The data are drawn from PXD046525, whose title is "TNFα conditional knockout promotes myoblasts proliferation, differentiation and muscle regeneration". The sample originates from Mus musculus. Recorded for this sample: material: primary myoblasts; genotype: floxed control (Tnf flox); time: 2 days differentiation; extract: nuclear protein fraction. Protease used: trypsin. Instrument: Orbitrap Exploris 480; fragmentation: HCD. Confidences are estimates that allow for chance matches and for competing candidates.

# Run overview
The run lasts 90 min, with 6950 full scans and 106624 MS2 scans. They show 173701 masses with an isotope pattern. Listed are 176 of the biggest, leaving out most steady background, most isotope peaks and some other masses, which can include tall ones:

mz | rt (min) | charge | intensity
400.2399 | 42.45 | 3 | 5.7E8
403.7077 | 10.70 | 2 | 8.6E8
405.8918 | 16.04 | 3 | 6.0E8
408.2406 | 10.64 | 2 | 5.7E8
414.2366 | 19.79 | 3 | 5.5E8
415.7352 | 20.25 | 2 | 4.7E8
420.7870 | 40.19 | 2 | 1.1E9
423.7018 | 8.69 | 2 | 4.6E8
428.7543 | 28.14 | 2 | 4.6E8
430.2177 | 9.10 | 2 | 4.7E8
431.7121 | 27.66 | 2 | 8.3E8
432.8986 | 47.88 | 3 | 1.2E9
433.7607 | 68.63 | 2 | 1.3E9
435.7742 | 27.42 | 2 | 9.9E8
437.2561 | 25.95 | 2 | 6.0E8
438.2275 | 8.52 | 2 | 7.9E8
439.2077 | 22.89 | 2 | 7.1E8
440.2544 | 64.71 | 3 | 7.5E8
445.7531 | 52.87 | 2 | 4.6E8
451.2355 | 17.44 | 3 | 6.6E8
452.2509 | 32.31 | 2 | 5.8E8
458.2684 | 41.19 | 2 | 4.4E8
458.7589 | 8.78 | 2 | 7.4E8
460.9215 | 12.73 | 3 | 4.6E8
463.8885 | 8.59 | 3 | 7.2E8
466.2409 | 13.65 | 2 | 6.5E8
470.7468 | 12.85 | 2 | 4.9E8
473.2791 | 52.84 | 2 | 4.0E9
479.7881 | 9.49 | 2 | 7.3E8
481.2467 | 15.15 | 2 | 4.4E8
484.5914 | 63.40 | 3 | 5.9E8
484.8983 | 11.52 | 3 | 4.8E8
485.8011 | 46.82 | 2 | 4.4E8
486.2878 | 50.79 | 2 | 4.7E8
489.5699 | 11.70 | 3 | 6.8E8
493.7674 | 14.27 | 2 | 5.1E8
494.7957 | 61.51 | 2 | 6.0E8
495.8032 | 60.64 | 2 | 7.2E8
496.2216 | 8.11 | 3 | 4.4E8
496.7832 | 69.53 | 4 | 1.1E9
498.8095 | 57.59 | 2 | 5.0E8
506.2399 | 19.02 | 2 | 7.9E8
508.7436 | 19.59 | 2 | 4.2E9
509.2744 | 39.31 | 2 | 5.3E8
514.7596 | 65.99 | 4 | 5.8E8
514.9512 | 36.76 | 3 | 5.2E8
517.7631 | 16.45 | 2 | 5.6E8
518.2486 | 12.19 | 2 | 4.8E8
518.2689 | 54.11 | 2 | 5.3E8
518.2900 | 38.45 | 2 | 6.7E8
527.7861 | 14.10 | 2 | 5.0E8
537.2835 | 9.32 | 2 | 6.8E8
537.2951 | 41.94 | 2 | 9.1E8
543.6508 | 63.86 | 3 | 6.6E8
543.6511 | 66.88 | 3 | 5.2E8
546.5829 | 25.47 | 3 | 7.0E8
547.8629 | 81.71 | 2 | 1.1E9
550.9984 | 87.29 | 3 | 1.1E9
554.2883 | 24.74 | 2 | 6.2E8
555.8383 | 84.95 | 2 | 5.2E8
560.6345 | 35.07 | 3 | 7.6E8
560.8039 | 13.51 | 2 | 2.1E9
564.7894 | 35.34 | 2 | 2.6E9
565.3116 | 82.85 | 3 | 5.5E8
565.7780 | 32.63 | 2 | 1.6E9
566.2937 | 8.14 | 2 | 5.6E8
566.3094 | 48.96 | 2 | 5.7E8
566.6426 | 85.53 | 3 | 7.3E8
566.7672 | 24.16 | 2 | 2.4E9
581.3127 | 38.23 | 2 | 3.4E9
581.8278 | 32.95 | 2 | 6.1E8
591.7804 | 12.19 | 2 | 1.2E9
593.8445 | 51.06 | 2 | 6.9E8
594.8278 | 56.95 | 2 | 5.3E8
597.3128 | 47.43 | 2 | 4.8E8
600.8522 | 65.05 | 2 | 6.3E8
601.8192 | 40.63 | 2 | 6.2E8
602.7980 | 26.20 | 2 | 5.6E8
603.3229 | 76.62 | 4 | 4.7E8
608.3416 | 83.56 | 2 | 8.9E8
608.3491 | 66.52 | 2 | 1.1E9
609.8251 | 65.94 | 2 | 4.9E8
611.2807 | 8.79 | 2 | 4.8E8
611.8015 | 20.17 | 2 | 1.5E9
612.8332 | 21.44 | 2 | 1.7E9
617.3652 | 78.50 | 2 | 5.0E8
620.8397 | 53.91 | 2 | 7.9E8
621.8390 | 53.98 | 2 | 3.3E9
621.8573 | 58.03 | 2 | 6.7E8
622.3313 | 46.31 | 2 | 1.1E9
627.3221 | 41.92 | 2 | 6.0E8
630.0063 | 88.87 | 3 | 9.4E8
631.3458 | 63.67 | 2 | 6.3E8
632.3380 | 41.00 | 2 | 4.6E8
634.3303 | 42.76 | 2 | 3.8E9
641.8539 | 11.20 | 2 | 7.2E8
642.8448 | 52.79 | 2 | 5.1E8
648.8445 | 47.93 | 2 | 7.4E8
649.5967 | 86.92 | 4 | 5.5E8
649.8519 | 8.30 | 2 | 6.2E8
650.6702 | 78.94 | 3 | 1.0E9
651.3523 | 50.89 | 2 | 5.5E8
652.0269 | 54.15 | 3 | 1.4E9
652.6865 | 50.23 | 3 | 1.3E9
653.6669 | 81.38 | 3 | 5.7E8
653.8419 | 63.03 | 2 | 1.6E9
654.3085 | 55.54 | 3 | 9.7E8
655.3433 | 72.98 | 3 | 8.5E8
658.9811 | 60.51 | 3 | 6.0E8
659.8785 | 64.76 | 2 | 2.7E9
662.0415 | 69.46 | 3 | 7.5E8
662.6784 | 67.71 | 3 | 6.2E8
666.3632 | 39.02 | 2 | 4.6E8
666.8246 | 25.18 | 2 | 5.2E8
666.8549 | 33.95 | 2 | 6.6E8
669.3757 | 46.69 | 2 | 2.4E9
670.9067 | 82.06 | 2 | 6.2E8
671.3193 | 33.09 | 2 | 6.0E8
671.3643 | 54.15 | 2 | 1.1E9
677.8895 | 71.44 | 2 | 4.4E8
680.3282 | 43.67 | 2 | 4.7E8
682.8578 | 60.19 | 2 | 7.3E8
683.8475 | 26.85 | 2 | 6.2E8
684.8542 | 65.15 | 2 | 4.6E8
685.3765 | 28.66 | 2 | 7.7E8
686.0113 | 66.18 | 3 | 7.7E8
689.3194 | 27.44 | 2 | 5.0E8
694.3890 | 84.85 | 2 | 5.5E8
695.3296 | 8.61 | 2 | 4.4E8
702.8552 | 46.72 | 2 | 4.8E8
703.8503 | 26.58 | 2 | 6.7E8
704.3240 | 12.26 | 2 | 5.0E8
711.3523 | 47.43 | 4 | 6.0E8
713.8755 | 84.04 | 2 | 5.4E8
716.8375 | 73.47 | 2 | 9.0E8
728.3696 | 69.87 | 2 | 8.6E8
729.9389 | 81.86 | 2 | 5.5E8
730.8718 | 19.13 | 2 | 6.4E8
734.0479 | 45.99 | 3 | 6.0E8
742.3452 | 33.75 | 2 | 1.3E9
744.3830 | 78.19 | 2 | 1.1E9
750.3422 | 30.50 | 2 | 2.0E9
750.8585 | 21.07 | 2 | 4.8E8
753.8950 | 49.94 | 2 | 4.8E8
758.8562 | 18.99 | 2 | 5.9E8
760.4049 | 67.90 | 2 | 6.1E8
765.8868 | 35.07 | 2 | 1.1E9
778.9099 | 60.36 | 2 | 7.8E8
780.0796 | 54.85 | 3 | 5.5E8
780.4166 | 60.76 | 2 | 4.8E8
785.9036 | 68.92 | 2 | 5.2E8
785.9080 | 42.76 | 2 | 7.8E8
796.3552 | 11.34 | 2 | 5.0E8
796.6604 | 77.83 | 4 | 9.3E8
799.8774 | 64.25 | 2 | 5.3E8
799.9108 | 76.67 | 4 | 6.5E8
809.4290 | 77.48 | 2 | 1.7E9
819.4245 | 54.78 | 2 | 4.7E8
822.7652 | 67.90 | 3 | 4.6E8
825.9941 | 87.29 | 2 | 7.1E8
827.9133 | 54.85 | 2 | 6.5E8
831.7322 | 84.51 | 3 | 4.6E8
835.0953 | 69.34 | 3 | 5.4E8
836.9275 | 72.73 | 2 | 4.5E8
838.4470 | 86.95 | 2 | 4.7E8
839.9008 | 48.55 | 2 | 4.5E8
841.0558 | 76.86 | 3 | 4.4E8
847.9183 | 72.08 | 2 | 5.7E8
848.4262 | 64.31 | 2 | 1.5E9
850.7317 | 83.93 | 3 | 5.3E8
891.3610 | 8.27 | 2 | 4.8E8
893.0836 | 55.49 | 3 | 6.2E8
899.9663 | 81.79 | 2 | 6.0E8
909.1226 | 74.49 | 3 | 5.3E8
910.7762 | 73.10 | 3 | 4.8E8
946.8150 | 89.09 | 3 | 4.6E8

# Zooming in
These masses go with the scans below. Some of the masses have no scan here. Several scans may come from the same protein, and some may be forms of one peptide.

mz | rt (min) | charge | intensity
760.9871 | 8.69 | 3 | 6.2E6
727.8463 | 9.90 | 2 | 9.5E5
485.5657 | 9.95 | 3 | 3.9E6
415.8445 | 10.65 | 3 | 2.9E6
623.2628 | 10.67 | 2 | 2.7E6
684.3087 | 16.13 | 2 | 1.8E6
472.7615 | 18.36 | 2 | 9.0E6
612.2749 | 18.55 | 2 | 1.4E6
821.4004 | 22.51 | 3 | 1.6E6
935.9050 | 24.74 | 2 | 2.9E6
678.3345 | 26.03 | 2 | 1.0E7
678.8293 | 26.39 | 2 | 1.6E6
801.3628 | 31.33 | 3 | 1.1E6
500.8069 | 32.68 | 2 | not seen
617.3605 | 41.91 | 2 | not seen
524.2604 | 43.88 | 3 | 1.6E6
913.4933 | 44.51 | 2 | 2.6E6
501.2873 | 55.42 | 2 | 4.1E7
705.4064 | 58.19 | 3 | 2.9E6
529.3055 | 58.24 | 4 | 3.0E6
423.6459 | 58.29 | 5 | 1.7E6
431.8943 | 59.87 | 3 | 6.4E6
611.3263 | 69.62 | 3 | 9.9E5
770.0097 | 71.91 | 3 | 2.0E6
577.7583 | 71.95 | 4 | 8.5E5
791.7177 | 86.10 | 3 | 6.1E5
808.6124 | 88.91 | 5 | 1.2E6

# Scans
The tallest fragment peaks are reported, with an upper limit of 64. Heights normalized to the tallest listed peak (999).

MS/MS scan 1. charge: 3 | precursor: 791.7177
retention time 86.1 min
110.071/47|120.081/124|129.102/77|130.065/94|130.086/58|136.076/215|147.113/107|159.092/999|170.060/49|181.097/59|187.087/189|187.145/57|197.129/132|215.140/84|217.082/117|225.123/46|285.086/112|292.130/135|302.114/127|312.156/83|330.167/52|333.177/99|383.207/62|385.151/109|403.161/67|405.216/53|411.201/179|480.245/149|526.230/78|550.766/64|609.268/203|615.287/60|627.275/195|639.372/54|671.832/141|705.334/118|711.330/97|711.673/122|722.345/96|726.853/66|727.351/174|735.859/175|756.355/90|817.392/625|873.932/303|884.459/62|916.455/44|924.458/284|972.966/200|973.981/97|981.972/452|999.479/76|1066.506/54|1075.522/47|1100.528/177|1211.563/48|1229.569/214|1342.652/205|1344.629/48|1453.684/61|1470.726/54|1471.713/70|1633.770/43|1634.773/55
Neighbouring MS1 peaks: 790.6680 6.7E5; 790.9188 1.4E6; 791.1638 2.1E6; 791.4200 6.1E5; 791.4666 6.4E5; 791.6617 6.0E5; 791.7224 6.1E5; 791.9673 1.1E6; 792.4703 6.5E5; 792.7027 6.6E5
Ion assignments: 147.113: y(1) | 333.177: y(3) | 480.245: y(4) | 756.355: y(6) | 884.459: y(7) | 999.479: y(8) | 1100.528: y(9) | 550.766: y(9)++ | 1229.569: y(10) | 615.287: y(10)++ | 1342.652: y(11) | 671.832: y(11)++ | 1470.726: y(12) | 735.859: y(12)++ | 1633.770: y(13) | 817.392: y(13)++ | 873.932: y(14)++ | 924.458: y(15)++ | 972.966: y(16)++ | 526.230: b(4) | 627.275: b(5) | 129.102: y(1)-H2O | 130.086: y(1)-NH3 | 1211.563: y(10)-H2O | 1453.684: y(12)-NH3 | 726.853: y(12)-H2O++ | 727.351: y(12)-NH3++ | 225.123: b(2)-H2O | 411.201: b(3)-H2O | 609.268: b(5)-H2O | 722.345: b(6)-H2O | 215.140: a(2) | 217.082: int TD | 292.130: int YQ | 312.156: int D[Dehydrated]TL | 385.151: int WD[Dehydrated]T | 405.216: int LYQ | 120.081: imm F | 136.076: imm Y | 159.092: imm W | 1634.773: y(13) 13C
Peptide: ELWD[Dehydrated]TLYQLETDKFEFGEK
Confidence in the match: tentative
Competing matches: E[Dehydrated]LWDTLYQLETDKFEFGEK (doubtful); ELWDT[Dehydrated]LYQLETDKFEFGEK (doubtful)
The site of the modification is ambiguous.
Protein: Troponin T, fast skeletal muscle (Tnnt3, Q9QZ47)

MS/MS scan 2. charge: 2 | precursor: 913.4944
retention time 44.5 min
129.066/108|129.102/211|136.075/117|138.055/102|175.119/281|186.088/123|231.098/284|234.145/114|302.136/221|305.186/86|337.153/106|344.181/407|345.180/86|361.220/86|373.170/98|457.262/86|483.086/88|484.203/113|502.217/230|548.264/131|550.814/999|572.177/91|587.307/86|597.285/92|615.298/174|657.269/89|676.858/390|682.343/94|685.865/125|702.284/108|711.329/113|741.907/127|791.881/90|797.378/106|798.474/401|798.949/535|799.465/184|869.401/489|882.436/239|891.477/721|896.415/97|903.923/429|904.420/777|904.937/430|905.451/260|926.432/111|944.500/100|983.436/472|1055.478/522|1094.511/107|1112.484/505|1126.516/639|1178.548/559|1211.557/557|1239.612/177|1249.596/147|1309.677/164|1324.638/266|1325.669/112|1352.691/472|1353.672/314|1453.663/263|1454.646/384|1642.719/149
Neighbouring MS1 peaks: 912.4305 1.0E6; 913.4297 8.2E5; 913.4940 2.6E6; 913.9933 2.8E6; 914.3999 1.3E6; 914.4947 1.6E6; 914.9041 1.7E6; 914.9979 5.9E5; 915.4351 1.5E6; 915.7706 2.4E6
Ion assignments: 175.119: y(1) | 550.814: y(9)++ | 741.907: y(13)++ | 231.098: b(2) | 344.181: b(3) | 457.262: b(4) | 1309.677: b(12) | 1352.691: y(12)-NH3 | 676.858: y(12)-NH3++
Peptide: TELLPGDRENLAIQTR
Confidence in the match: fairly confident
Protein: Insulin-like growth factor-binding protein 7 (Igfbp7, Q61581)
Another precursor seems to contribute: TEAAEIVEGEDSAYSVR (2+), giving 302.136: b(3) | 361.220: y(3) | 373.170: b(4) | 502.217: b(5) | 615.298: b(6) | 797.378: y(7) | 1112.484: y(10) | 1211.557: y(11) | 1324.638: y(12)

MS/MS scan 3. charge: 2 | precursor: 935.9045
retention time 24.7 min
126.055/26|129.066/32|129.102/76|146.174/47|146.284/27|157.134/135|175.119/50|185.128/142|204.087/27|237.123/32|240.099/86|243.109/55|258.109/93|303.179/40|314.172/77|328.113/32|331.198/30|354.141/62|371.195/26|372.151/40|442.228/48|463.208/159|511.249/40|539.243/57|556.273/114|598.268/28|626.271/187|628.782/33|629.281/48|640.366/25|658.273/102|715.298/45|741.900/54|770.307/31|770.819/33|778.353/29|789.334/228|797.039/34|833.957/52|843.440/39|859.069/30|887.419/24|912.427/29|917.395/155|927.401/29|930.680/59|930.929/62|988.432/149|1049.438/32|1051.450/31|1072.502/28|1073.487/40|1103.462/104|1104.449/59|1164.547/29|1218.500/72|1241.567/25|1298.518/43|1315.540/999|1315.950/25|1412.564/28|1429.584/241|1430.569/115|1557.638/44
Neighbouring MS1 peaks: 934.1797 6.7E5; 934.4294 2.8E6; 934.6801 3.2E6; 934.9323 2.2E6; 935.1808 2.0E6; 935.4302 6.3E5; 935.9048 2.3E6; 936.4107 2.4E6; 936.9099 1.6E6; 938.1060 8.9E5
Ion assignments: 175.119: y(1) | 303.179: y(2) | 463.208: y(3) | 626.271: y(4) | 789.334: y(5) | 917.395: y(6) | 988.432: y(7) | 1103.462: y(8) | 1315.540: y(10) | 658.273: y(10)++ | 1429.584: y(11) | 715.298: y(11)++ | 1557.638: y(12) | 185.128: b(2) | 314.172: b(3) | 442.228: b(4) | 556.273: b(5) | 1298.518: y(10)-NH3 | 1412.564: y(11)-NH3 | 770.819: y(12)-NH3++ | 539.243: b(5)-NH3 | 157.134: a(2) | 927.401: precursor-NH3++ | 240.099: int EQ-H2O | 243.109: int QN | 258.109: int EQ | 328.113: int PDD | 354.141: int EQN-H2O | 371.195: int LEQ | 372.151: int EQN
Peptide: ALEQNPDDAQYYC[Carbamidomethyl]QR
Confidence in the match: confident
Protein: Protein SGT1 homolog (Sugt1, Q9CX34)

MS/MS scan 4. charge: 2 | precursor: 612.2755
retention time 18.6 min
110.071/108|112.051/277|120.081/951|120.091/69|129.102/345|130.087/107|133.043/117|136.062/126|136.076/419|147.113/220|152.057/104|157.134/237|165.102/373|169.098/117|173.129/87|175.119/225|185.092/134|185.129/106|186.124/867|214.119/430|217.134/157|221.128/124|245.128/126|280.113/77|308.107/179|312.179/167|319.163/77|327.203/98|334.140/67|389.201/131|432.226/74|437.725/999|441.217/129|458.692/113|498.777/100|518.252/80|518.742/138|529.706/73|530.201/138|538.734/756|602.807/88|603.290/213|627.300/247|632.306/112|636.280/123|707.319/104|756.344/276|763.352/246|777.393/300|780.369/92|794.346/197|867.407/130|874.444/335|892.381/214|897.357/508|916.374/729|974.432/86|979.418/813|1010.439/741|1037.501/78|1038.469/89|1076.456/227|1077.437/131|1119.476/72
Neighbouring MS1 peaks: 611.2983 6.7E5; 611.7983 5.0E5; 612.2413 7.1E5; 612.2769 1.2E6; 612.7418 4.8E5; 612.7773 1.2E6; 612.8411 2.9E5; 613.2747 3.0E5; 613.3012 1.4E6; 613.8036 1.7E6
Ion assignments: 147.113: y(1) | 319.163: y(3) | 518.252: y(5) | 632.306: y(6) | 763.352: y(7) | 892.381: y(8) | 979.418: y(9) | 1076.456: y(10) | 538.734: y(10)++ | 245.128: b(2) | 1077.437: b(10) | 129.102: y(1)-H2O | 130.087: y(1)-NH3 | 217.134: a(2) | 120.081: imm F
Peptide: FPSEMNAQGDK
Confidence in the match: confident
Protein: Testin (Tes, P47226)

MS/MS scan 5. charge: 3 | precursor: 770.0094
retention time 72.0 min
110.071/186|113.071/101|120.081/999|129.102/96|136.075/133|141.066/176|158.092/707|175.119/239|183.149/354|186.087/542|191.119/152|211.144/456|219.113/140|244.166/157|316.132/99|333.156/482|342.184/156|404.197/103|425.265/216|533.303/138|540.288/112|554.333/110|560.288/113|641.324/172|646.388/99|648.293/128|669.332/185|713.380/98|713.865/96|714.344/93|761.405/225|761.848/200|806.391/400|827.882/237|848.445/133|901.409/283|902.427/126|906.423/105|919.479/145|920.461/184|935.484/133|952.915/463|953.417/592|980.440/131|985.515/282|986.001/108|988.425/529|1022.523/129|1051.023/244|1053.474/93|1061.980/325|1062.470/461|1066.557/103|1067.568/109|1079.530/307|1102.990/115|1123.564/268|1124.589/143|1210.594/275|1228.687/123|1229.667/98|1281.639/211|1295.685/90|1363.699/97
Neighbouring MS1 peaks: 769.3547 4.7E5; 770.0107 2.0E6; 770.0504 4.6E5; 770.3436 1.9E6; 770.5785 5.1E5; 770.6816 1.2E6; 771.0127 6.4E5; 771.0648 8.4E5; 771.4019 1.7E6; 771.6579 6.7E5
Ion assignments: 175.119: y(1) | 425.265: y(3) | 540.288: y(4) | 669.332: y(5) | 806.391: y(6) | 919.479: y(7) | 1066.557: y(8) | 1123.564: y(9) | 1210.594: y(10) | 1281.639: y(11) | 641.324: y(11)++ | 827.882: y(14)++ | 901.409: y(15)++ | 952.915: y(16)++ | 988.425: y(17)++ | 1061.980: y(18)++ | 186.087: b(2) | 333.156: b(3) | 404.197: b(4) | 761.848: y(13)-NH3++ | 316.132: b(3)-NH3 | 158.092: a(2) | 191.119: int AF-CO | 219.113: int AF | 110.071: imm H | 120.081: imm F | 953.417: y(16)++ 13C | 1067.568: y(8) 13C
Peptide: NAFACFDEEASGFIHEDHLR
Confidence in the match: confident
Protein: Myosin regulatory light polypeptide 9 (Myl9, Q9CQ19)

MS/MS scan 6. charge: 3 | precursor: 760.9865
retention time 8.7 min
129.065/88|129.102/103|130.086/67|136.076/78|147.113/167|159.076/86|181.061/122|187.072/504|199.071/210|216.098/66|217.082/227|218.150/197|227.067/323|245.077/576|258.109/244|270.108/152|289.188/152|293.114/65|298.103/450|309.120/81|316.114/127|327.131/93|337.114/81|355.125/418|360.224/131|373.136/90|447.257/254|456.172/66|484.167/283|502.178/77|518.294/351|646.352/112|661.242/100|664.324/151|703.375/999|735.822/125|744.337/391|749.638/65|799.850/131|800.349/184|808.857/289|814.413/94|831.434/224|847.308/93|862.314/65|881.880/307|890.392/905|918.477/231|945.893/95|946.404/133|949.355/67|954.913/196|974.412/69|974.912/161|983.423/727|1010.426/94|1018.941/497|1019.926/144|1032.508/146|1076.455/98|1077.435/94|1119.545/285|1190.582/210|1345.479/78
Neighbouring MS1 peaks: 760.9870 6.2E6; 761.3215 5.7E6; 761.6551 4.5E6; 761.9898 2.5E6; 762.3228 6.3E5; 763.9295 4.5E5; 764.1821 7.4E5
Ion assignments: 147.113: y(1) | 218.150: y(2) | 289.188: y(3) | 360.224: y(4) | 447.257: y(5) | 518.294: y(6) | 646.352: y(7) | 703.375: y(8) | 831.434: y(9) | 1032.508: y(11) | 1119.545: y(12) | 1190.582: y(13) | 664.324: y(14)++ | 744.337: y(15)++ | 808.857: y(16)++ | 890.392: y(17)++ | 954.913: y(18)++ | 983.423: y(19)++ | 1018.941: y(20)++ | 1076.455: y(21)++ | 245.077: b(2) | 316.114: b(3) | 373.136: b(4) | 502.178: b(5) | 129.102: y(1)-H2O | 130.086: y(1)-NH3 | 814.413: y(9)-NH3 | 735.822: y(15)-NH3++ | 799.850: y(16)-H2O++ | 800.349: y(16)-NH3++ | 881.880: y(17)-NH3++ | 946.404: y(18)-NH3++ | 974.412: y(19)-H2O++ | 974.912: y(19)-NH3++ | 1010.426: y(20)-NH3++ | 227.067: b(2)-H2O | 298.103: b(3)-H2O | 355.125: b(4)-H2O | 484.167: b(5)-H2O | 1345.479: b(12)-H2O | 217.082: a(2) | 129.065: int AG | 159.076: int AS | 187.072: int DA | 216.098: int SQ | 258.109: int AGE | 293.114: int EY | 136.076: imm Y
Peptide: EDAGEYEC[Carbamidomethyl]HASNSQGQASAAAK
Confidence in the match: confident
Protein: Insulin-like growth factor-binding protein 7 (Igfbp7, Q61581)

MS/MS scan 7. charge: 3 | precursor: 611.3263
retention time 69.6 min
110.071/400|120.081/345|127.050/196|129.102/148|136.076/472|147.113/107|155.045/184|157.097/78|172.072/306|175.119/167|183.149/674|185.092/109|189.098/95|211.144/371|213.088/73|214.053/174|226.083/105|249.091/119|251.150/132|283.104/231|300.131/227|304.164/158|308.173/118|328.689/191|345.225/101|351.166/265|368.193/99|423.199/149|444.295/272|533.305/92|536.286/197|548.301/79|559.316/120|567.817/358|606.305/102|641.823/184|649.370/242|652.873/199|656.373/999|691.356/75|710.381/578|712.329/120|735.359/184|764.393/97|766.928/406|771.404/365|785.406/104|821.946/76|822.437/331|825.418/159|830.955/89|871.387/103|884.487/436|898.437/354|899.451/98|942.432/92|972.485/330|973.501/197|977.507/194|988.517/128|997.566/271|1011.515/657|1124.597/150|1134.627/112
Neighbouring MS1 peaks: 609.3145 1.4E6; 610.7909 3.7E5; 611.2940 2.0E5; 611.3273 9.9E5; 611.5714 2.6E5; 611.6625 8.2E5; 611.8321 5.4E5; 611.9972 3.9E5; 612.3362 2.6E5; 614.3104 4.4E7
Ion assignments: 175.119: y(1) | 345.225: y(3) | 444.295: y(4) | 559.316: y(5) | 656.373: y(6) | 328.689: y(6)++ | 771.404: y(7) | 884.487: y(8) | 997.566: y(9) | 1134.627: y(10) | 567.817: y(10)++ | 652.873: y(12)++ | 710.381: y(13)++ | 766.928: y(14)++ | 830.955: y(15)++ | 172.072: b(2) | 300.131: b(3) | 821.946: y(15)-H2O++ | 822.437: y(15)-NH3++ | 155.045: b(2)-NH3 | 283.104: b(3)-NH3 | 785.406: b(15)-NH3++ | 185.092: int DP-CO | 213.088: int DP | 251.150: int IH | 308.173: int GIH | 423.199: int DGIH | 110.071: imm H
Peptide: GNQLDGIHLLDPDVVAR
Confidence in the match: confident
Protein: N(6)-adenosine-methyltransferase catalytic subunit METTL3 (Mettl3, Q8C3P7)

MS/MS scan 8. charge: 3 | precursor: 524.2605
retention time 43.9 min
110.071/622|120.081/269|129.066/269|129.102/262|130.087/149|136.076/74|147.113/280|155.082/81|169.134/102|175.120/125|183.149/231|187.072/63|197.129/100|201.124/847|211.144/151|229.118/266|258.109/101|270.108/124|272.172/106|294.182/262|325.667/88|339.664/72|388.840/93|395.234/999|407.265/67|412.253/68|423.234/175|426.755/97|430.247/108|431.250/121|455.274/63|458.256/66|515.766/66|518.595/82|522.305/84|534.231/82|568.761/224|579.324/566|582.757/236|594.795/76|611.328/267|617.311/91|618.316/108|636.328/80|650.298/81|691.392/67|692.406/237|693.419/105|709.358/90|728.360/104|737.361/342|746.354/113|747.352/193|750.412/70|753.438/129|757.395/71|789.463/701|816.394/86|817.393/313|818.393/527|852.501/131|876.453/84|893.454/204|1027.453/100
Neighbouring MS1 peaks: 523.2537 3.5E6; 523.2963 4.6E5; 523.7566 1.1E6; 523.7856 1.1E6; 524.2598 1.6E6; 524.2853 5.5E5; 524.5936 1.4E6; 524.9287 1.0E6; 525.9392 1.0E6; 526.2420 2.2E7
Ion assignments: 147.113: y(1) | 294.182: y(2) | 407.265: y(3) | 691.392: y(5) | 893.454: y(7) | 594.795: y(10)++ | 737.361: y(13)++ | 155.082: b(2) | 270.108: b(3) | 339.664: b(7)++ | 1027.453: b(10) | 582.757: b(11)++ | 129.102: y(1)-H2O | 130.087: y(1)-NH3 | 728.360: y(13)-H2O++ | 110.071: imm H | 120.081: imm F
Peptide: PGDLTGHSDFHLFK
Confidence in the match: confident
Protein: Eukaryotic translation initiation factor 4E type 2 (Eif4e2, Q8BMB3)

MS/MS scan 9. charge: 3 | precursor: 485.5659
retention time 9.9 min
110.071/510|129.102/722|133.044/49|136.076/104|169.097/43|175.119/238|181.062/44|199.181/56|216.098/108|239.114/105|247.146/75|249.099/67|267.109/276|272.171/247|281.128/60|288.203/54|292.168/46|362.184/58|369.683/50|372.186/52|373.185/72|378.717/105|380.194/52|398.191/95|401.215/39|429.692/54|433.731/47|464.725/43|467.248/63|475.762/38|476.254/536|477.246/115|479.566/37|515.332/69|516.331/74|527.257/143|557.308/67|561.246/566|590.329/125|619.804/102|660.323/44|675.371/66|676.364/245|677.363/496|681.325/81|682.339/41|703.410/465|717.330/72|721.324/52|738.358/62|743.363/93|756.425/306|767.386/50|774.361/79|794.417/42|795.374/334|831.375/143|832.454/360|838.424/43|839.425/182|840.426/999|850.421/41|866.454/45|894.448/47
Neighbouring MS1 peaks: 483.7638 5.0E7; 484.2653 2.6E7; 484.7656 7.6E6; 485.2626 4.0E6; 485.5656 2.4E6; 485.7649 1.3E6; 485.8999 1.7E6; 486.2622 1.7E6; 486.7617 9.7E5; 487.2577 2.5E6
Ion assignments: 175.119: y(1) | 272.171: y(2) | 401.215: y(3) | 561.246: y(4) | 281.128: y(4)++ | 660.323: y(5) | 717.330: y(6) | 774.361: y(7) | 831.375: y(8) | 464.725: y(9)++ | 619.804: y(12)++ | 373.185: b(3) | 527.257: b(5) | 681.325: b(7) | 738.358: b(8) | 369.683: b(8)++ | 795.374: b(9) | 398.191: b(9)++ | 894.448: b(10) | 721.324: b(8)-NH3 | 767.386: a(9) | 866.454: a(10) | 479.566: precursor-H2O+++ | 133.044: imm C(cam)
Peptide: SERPGPGGGVC[Carbamidomethyl]EPR
Confidence in the match: confident
Protein: Cytokine receptor-like factor 1 (Crlf1, Q9JM58)

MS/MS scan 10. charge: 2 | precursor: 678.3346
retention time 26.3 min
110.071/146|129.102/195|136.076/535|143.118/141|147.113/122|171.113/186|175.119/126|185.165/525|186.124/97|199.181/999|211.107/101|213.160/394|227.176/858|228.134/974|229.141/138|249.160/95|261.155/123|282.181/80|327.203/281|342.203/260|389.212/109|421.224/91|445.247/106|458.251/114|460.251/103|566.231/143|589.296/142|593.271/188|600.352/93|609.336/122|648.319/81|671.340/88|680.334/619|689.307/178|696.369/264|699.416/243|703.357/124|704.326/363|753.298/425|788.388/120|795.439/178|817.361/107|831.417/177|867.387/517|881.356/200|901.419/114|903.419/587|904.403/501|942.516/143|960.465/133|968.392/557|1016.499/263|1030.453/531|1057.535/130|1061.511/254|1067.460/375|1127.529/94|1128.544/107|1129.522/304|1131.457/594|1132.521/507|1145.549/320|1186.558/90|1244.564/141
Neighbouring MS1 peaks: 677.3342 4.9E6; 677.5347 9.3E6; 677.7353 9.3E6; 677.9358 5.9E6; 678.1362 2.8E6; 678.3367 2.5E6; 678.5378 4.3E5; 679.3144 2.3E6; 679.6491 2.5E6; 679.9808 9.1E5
Ion assignments: 147.113: y(1) | 261.155: y(2) | 389.212: y(4) | 460.251: y(5) | 589.296: y(6) | 1128.544: y(10) | 228.134: b(2) | 327.203: b(3) | 129.102: y(1)-H2O | 211.107: b(2)-NH3 | 136.076: imm Y
Peptide: INVYYNEAAGNK
Confidence in the match: confident
Protein: Tubulin beta-2A chain (Tubb2a, Q7TMM9)
Another precursor seems to contribute: ILYSQC[Carbamidomethyl]GDVM[Oxidation]R (2+), giving 175.119: y(1) | 227.176: b(2) | 421.224: y(3) | 593.271: y(5) | 753.298: y(6) | 881.356: y(7) | 968.392: y(8) | 1131.457: y(9)

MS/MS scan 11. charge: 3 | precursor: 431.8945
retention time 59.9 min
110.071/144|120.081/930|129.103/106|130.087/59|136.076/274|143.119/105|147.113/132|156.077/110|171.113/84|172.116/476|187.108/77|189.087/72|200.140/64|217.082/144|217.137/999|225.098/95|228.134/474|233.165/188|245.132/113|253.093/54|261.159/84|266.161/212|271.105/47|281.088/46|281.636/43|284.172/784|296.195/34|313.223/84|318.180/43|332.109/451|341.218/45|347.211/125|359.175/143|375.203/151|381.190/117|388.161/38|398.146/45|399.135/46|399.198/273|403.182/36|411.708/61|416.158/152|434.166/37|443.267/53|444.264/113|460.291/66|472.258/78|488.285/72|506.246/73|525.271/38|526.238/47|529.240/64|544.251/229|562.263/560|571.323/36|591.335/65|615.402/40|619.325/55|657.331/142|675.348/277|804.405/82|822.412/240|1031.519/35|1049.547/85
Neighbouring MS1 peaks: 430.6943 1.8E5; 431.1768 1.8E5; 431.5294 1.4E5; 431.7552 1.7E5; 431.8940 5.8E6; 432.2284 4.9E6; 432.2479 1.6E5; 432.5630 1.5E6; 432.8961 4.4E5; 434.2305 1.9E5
Ion assignments: none made
Peptide: no confident match

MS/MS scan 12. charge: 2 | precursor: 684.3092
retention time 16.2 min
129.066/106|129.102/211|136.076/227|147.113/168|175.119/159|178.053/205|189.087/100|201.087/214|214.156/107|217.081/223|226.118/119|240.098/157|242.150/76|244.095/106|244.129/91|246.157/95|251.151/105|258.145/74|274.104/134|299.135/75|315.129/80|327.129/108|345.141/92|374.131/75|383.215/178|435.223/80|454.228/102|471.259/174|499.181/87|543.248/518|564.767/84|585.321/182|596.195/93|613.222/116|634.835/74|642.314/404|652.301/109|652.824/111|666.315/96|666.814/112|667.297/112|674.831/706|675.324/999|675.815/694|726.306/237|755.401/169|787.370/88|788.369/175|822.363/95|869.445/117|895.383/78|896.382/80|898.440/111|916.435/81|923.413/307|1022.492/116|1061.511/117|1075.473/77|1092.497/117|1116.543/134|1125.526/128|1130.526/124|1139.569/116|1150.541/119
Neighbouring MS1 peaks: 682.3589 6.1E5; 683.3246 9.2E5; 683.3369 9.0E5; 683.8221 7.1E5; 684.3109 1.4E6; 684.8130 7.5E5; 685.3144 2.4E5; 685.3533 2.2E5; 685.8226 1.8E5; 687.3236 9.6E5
Ion assignments: 175.119: y(1) | 246.157: y(2) | 383.215: y(3) | 543.248: y(4) | 642.314: y(5) | 755.401: y(6) | 869.445: y(7) | 435.223: y(7)++ | 564.767: y(10)++ | 240.098: b(2) | 327.129: b(3) | 499.181: b(5) | 613.222: b(6) | 726.306: b(7) | 596.195: b(6)-NH3 | 299.135: a(3) | 374.131: int SGDN
Peptide: [Gln->pyro-Glu]-QQSGDNLVC[Carbamidomethyl]HAR
Confidence in the match: confident
Protein: Cytokine receptor-like factor 1 (Crlf1, Q9JM58)

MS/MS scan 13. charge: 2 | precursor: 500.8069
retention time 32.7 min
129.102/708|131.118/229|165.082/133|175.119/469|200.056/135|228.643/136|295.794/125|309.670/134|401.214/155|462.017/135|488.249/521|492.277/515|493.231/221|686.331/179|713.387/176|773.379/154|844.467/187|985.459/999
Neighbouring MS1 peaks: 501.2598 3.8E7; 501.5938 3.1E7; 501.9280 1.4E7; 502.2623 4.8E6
Ion assignments: none made
Peptide: no confident match

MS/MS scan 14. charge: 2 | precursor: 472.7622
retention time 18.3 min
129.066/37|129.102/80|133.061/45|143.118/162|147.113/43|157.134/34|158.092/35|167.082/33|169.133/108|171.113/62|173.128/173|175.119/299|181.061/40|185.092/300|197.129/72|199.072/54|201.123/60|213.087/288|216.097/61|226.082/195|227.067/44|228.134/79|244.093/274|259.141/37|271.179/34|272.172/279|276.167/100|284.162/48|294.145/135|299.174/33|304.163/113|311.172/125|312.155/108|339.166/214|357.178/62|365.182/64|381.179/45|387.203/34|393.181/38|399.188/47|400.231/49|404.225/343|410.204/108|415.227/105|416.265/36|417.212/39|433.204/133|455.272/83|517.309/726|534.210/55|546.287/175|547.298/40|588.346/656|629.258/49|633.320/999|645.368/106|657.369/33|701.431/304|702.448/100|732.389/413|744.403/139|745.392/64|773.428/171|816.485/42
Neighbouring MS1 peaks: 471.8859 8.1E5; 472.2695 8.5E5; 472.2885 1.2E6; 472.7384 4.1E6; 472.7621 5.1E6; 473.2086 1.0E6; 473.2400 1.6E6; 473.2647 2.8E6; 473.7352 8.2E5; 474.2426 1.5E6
Ion assignments: 175.119: y(1) | 276.167: y(2) | 404.225: y(3) | 517.309: y(4) | 588.346: y(5) | 701.431: y(6) | 244.093: b(2) | 357.178: b(3) | 158.092: y(1)-NH3 | 259.141: y(2)-NH3 | 387.203: y(3)-NH3 | 226.082: b(2)-H2O | 227.067: b(2)-NH3 | 339.166: b(3)-H2O | 410.204: b(4)-H2O | 216.097: a(2) | 299.174: int NLA
Peptide: ENLAIQTR
Confidence in the match: confident
Protein: Insulin-like growth factor-binding protein 7 (Igfbp7, Q61581)
Another precursor seems to contribute: DPVSIEER (2+), giving 213.087: b(2) | 304.163: y(2) | 312.155: b(3) | 399.188: b(4) | 433.204: y(3) | 546.287: y(4) | 633.320: y(5) | 732.389: y(6)

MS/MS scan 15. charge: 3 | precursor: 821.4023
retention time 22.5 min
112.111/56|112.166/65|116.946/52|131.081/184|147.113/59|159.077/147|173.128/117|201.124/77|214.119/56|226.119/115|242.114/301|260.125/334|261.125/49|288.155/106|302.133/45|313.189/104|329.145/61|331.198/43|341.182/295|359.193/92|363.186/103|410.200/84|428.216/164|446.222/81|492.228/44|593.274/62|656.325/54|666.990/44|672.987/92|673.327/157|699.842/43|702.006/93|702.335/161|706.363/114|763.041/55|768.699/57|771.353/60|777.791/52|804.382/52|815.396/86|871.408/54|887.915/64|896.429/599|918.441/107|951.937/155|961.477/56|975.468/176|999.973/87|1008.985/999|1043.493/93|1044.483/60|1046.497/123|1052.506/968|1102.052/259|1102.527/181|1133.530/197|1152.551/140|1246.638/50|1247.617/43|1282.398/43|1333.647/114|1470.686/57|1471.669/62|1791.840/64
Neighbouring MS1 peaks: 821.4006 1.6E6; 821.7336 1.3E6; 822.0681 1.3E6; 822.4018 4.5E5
Ion assignments: 147.113: y(1) | 363.186: y(3) | 492.228: y(4) | 593.274: y(5) | 706.363: y(6) | 918.441: y(8) | 975.468: y(9) | 1046.497: y(10) | 1133.530: y(11) | 1246.638: y(12) | 1333.647: y(13) | 1470.686: y(14) | 804.382: y(15)++ | 1791.840: y(17) | 896.429: y(17)++ | 1008.985: y(19)++ | 1052.506: y(20)++ | 1102.052: y(21)++ | 1152.551: y(22)++ | 159.077: b(2) | 260.125: b(3) | 359.193: b(4) | 446.222: b(5) | 887.915: y(17)-NH3++ | 951.937: y(18)-NH3++ | 999.973: y(19)-H2O++ | 1043.493: y(20)-H2O++ | 242.114: b(3)-H2O | 341.182: b(4)-H2O | 428.216: b(5)-H2O | 656.325: b(13)-H2O++ | 699.842: b(14)-H2O++ | 131.081: a(2) | 331.198: a(4) | 815.396: precursor-H2O+++ | 173.128: int TV-CO | 201.124: int TV | 226.119: int PQ | 288.155: int TVS | 410.200: int SPQP
Peptide: SATVSPQPSHHSLSAGPDLTESEK
Confidence in the match: confident
Protein: C-Cbl associated protein (Sorbs1, A0A1L7NR63)

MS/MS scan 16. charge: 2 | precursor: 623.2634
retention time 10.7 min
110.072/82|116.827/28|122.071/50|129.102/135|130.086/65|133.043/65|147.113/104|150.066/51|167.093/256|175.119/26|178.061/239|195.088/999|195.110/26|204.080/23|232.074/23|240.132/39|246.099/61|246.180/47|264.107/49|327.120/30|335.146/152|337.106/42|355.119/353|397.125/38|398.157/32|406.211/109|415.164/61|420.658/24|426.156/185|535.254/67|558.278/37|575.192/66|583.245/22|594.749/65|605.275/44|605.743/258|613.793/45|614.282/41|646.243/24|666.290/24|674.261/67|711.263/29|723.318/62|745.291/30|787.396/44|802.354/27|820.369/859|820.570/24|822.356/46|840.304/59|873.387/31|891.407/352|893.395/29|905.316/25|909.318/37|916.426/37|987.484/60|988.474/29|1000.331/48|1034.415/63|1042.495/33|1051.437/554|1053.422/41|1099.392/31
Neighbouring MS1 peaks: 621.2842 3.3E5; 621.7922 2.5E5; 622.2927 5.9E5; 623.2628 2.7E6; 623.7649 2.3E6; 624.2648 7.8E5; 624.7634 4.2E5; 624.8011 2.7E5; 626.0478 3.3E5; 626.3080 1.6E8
Ion assignments: 147.113: y(1) | 246.180: y(2) | 406.211: y(3) | 535.254: y(4) | 666.290: y(5) | 723.318: y(6) | 820.369: y(7) | 891.407: y(8) | 1051.437: y(9) | 594.749: y(10)++ | 195.088: b(2) | 355.119: b(3) | 426.156: b(4) | 711.263: b(7) | 840.304: b(8) | 420.658: b(8)++ | 1000.331: b(9) | 1099.392: b(10) | 129.102: y(1)-H2O | 130.086: y(1)-NH3 | 802.354: y(7)-H2O | 873.387: y(8)-H2O | 1034.415: y(9)-NH3 | 337.106: b(3)-H2O | 167.093: a(2) | 327.120: a(3) | 398.157: a(4) | 204.080: int C[Carbamidomethyl]A-CO | 232.074: int C[Carbamidomethyl]A | 415.164: int PGME | 575.192: int PGMEC[Carbamidomethyl] | 674.261: int PGMEC[Carbamidomethyl]V | 110.072: imm H | 133.043: imm C(cam)
Peptide: GHC[Carbamidomethyl]APGMEC[Carbamidomethyl]VK
Confidence in the match: confident
Protein: Insulin-like growth factor-binding protein 7 (Igfbp7, Q61581)

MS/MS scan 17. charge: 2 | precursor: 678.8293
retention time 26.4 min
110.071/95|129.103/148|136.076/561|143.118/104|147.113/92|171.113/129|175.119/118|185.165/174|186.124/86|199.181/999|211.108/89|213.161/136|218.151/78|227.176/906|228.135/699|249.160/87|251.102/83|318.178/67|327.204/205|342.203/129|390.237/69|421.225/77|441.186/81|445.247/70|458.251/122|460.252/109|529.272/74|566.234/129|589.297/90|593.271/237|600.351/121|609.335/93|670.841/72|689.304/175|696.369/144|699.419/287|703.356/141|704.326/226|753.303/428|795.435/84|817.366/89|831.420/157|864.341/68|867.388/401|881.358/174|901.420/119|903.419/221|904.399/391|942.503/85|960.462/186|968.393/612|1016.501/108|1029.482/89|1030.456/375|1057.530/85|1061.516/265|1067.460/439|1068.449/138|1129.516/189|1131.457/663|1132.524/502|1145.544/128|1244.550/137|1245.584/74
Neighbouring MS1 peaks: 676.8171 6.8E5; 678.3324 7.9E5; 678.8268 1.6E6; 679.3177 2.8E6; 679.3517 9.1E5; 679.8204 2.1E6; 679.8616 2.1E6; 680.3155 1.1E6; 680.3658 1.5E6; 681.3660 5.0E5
Against scan 10, this peptide measures about 0.99 Da heavier. The peaks in common include scan 10's b(2), b(3), y(1), y(5) and y(6). Moved by the same mass: scan 10's y(10) to 1129.516.
Ion assignments: 147.113: y(1) | 318.178: y(3) | 460.252: y(5) | 589.297: y(6) | 704.326: y(7) | 867.388: y(8) | 1030.456: y(9) | 1129.516: y(10) | 228.135: b(2) | 327.204: b(3) | 129.103: y(1)-H2O | 211.108: b(2)-NH3 | 136.076: imm Y
Peptide: INVYYN[Deamidated]EAAGNK
Confidence in the match: confident
Protein: Tubulin beta-2A chain (Tubb2a, Q7TMM9)

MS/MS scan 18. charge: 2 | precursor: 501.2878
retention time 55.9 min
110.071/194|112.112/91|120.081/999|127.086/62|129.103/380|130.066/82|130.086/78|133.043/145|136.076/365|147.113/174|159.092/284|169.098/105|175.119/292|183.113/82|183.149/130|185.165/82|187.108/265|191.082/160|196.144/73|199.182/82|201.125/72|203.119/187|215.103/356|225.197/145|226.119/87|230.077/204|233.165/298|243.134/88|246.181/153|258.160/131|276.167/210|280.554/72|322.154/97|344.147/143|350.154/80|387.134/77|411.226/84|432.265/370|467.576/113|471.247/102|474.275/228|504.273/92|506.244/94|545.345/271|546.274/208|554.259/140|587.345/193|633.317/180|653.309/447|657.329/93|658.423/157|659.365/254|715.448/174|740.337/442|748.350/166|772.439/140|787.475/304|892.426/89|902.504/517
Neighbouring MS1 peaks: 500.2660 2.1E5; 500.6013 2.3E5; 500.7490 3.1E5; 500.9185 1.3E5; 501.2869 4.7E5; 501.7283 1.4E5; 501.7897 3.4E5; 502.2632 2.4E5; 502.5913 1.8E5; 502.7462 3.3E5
Ion assignments: 147.113: y(1) | 246.181: y(2) | 432.265: y(3) | 545.345: y(4) | 658.423: y(5) | 787.475: y(6) | 902.504: y(7) | 215.103: b(2) | 344.147: b(3) | 129.103: y(1)-H2O | 130.086: y(1)-NH3 | 187.108: a(2) | 471.247: int DEII | 159.092: imm W
Peptide: VDEIIWVK
Confidence in the match: confident
Protein: N(6)-adenosine-methyltransferase catalytic subunit METTL3 (Mettl3, Q8C3P7)

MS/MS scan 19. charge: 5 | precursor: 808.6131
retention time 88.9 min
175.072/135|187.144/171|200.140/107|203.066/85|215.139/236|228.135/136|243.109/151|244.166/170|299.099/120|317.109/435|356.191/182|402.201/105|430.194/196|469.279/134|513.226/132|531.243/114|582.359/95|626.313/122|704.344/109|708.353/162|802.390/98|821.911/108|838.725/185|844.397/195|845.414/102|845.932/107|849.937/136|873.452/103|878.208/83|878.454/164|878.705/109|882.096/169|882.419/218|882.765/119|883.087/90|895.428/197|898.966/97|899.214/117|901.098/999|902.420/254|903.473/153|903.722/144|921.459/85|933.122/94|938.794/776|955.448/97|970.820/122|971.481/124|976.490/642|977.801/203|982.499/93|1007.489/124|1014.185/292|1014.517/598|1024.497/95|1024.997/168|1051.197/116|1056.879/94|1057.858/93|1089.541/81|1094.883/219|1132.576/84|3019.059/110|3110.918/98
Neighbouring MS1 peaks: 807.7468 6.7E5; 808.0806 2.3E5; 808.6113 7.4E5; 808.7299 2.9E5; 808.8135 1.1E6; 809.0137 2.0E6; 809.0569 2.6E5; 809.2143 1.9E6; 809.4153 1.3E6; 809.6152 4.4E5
Ion assignments: 244.166: y(2) | 1007.489: y(9) | 708.353: y(13)++ | 955.448: y(17)++ | 844.397: y(22)+++ | 882.096: y(23)+++ | 901.098: y(24)+++ | 938.794: y(25)+++ | 976.490: y(26)+++ | 1014.185: y(27)+++ | 1056.879: y(28)+++ | 1094.883: y(29)+++ | 1132.576: y(30)+++ | 203.066: b(2) | 317.109: b(3) | 430.194: b(4) | 531.243: b(5) | 228.135: y(4)-H2O++ | 299.099: b(3)-H2O | 513.226: b(5)-H2O | 626.313: b(6)-H2O | 175.072: a(2) | 402.201: a(4) | 187.144: int LT-CO | 215.139: int LT | 243.109: int NQ | 356.191: int LNQ | 469.279: int LLNQ | 1014.517: y(27)+++ 13C
Peptide: DSNLTLLNQLLLGLQQDLHHNQDASLHSSC[Carbamidomethyl]TVQTPK
Confidence in the match: fairly confident
Protein: Large ribosomal subunit protein bL17m (Mrpl17, Q9D8P4)

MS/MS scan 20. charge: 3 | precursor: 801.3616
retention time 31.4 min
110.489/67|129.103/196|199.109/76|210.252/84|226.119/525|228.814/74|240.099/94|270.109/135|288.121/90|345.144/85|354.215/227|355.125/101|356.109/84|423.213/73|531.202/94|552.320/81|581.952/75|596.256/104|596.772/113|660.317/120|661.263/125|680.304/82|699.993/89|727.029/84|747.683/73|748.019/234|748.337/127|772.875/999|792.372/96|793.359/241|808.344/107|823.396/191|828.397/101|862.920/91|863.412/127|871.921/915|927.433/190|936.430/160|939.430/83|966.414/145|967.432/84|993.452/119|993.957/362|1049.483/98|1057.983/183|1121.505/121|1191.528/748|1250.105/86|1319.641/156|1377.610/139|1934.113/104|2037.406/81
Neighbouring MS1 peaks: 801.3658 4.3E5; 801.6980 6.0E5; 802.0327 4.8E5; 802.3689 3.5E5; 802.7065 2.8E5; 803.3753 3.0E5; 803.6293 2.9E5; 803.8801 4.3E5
Ion assignments: 808.344: y(5) | 966.414: y(7) | 1191.528: y(9) | 596.256: y(9)++ | 1319.641: y(10) | 660.317: y(10)++ | 772.875: y(12)++ | 823.396: y(13)++ | 871.921: y(14)++ | 936.430: y(15)++ | 993.957: y(16)++ | 1057.983: y(17)++ | 288.121: b(3) | 531.202: b(5) | 862.920: y(14)-H2O++ | 863.412: y(14)-NH3++ | 927.433: y(15)-H2O++ | 1049.483: y(17)-NH3++ | 270.109: b(3)-H2O | 199.109: int PT | 226.119: int PQ | 345.144: int SEQ | 354.215: int PQK
Peptide: ASEQDEPTPQKPQSAFYYC[Carbamidomethyl]R
Confidence in the match: confident
Protein: Ral GTPase-activating protein subunit alpha-1 (Ralgapa1, Q6GYP7)

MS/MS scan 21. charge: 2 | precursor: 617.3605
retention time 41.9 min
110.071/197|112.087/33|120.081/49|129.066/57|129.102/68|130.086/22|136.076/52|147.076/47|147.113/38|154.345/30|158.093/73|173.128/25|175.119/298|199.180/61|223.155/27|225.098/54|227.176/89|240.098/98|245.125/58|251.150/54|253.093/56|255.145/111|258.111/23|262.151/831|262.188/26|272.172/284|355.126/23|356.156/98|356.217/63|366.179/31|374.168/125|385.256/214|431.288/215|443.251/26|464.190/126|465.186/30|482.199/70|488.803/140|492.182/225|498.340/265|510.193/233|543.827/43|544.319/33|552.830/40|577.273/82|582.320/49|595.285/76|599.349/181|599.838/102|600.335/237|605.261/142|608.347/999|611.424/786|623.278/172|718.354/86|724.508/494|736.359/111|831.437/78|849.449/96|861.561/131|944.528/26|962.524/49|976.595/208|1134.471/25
Ion assignments: none made
Peptide: not identified

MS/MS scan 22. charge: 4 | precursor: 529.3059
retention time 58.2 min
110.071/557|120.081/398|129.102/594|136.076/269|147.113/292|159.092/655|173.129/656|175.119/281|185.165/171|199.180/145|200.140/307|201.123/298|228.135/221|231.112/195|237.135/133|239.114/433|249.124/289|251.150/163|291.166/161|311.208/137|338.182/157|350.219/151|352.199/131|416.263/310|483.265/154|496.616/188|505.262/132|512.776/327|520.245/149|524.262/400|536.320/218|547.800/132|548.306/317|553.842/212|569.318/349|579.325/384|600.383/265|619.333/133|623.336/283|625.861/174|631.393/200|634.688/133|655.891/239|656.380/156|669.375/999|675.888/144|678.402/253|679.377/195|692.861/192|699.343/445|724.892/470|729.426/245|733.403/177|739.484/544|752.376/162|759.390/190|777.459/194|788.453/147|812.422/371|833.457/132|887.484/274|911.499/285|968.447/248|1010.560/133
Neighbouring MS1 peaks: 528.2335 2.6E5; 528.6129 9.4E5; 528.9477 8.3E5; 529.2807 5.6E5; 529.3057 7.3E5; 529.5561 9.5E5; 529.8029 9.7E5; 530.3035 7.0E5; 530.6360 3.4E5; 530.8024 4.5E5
Ion assignments: 147.113: y(1) | 759.390: y(7) | 887.484: y(8) | 512.776: y(9)++ | 569.318: y(10)++ | 625.861: y(11)++ | 669.375: y(12)++ | 733.403: y(13)++ | 833.457: y(15)++ | 634.688: y(17)+++ | 350.219: b(3) | 536.320: b(5) | 777.459: b(7) | 129.102: y(1)-H2O | 724.892: y(13)-NH3++ | 631.393: b(6)-H2O | 185.165: a(2) | 110.071: imm H
Peptide: VLHVSLQSLLHKEESLGPK
Confidence in the match: confident
Protein: Exosome complex exonuclease RRP42 (Exosc7, Q9D0M0)

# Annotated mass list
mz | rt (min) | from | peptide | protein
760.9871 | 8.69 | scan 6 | EDAGEYEC[Carbamidomethyl]HASNSQGQASAAAK | Igfbp7
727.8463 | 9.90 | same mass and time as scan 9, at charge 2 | SERPGPGGGVC[Carbamidomethyl]EPR | Crlf1
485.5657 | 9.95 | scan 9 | SERPGPGGGVC[Carbamidomethyl]EPR | Crlf1
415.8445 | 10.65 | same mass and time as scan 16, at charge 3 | GHC[Carbamidomethyl]APGMEC[Carbamidomethyl]VK | Igfbp7
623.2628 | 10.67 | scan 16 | GHC[Carbamidomethyl]APGMEC[Carbamidomethyl]VK | Igfbp7
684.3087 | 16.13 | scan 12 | [Gln->pyro-Glu]-QQSGDNLVC[Carbamidomethyl]HAR | Crlf1
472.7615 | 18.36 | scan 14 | ENLAIQTR | Igfbp7
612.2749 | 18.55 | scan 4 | FPSEMNAQGDK | Tes
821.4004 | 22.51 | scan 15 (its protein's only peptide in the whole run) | SATVSPQPSHHSLSAGPDLTESEK | Sorbs1 (rests on one peptide)
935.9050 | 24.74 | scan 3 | ALEQNPDDAQYYC[Carbamidomethyl]QR | Sugt1
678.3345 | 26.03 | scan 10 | INVYYNEAAGNK | Tubb2a
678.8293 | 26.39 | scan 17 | INVYYN[Deamidated]EAAGNK | Tubb2a
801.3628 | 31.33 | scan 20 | ASEQDEPTPQKPQSAFYYC[Carbamidomethyl]R | Ralgapa1
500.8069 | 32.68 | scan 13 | unlabelled | -
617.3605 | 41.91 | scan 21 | unlabelled | -
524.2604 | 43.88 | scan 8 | PGDLTGHSDFHLFK | Eif4e2
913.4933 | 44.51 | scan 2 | TELLPGDRENLAIQTR | Igfbp7
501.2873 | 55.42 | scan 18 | VDEIIWVK | Mettl3
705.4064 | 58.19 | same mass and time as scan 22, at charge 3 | VLHVSLQSLLHKEESLGPK | Exosc7
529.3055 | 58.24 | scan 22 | VLHVSLQSLLHKEESLGPK | Exosc7
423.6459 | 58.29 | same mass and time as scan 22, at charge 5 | VLHVSLQSLLHKEESLGPK | Exosc7
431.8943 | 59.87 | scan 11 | unlabelled | -
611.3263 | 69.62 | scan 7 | GNQLDGIHLLDPDVVAR | Mettl3
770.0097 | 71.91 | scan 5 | NAFACFDEEASGFIHEDHLR | Myl9
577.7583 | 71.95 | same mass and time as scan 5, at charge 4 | NAFACFDEEASGFIHEDHLR | Myl9
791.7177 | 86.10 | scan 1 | ELWD[Dehydrated]TLYQLETDKFEFGEK (site uncertain) | Tnnt3
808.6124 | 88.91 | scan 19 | DSNLTLLNQLLLGLQQDLHHNQDASLHSSC[Carbamidomethyl]TVQTPK | Mrpl17

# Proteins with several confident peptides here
- Scans 2, 6, 14 and 16: 4 peptides of Insulin-like growth factor-binding protein 7 (Igfbp7, Q61581). These scans cover residues 78-88, 205-220 and 240-261 of its 281 residues.
- Scans 7 and 18: 2 peptides of N(6)-adenosine-methyltransferase catalytic subunit METTL3 (Mettl3, Q8C3P7). These scans cover residues 452-459 and 548-564 of its 580 residues.
- Scans 9 and 12: 2 peptides of Cytokine receptor-like factor 1 (Crlf1, Q9JM58). These scans cover residues 111-122 and 344-357 of its 425 residues.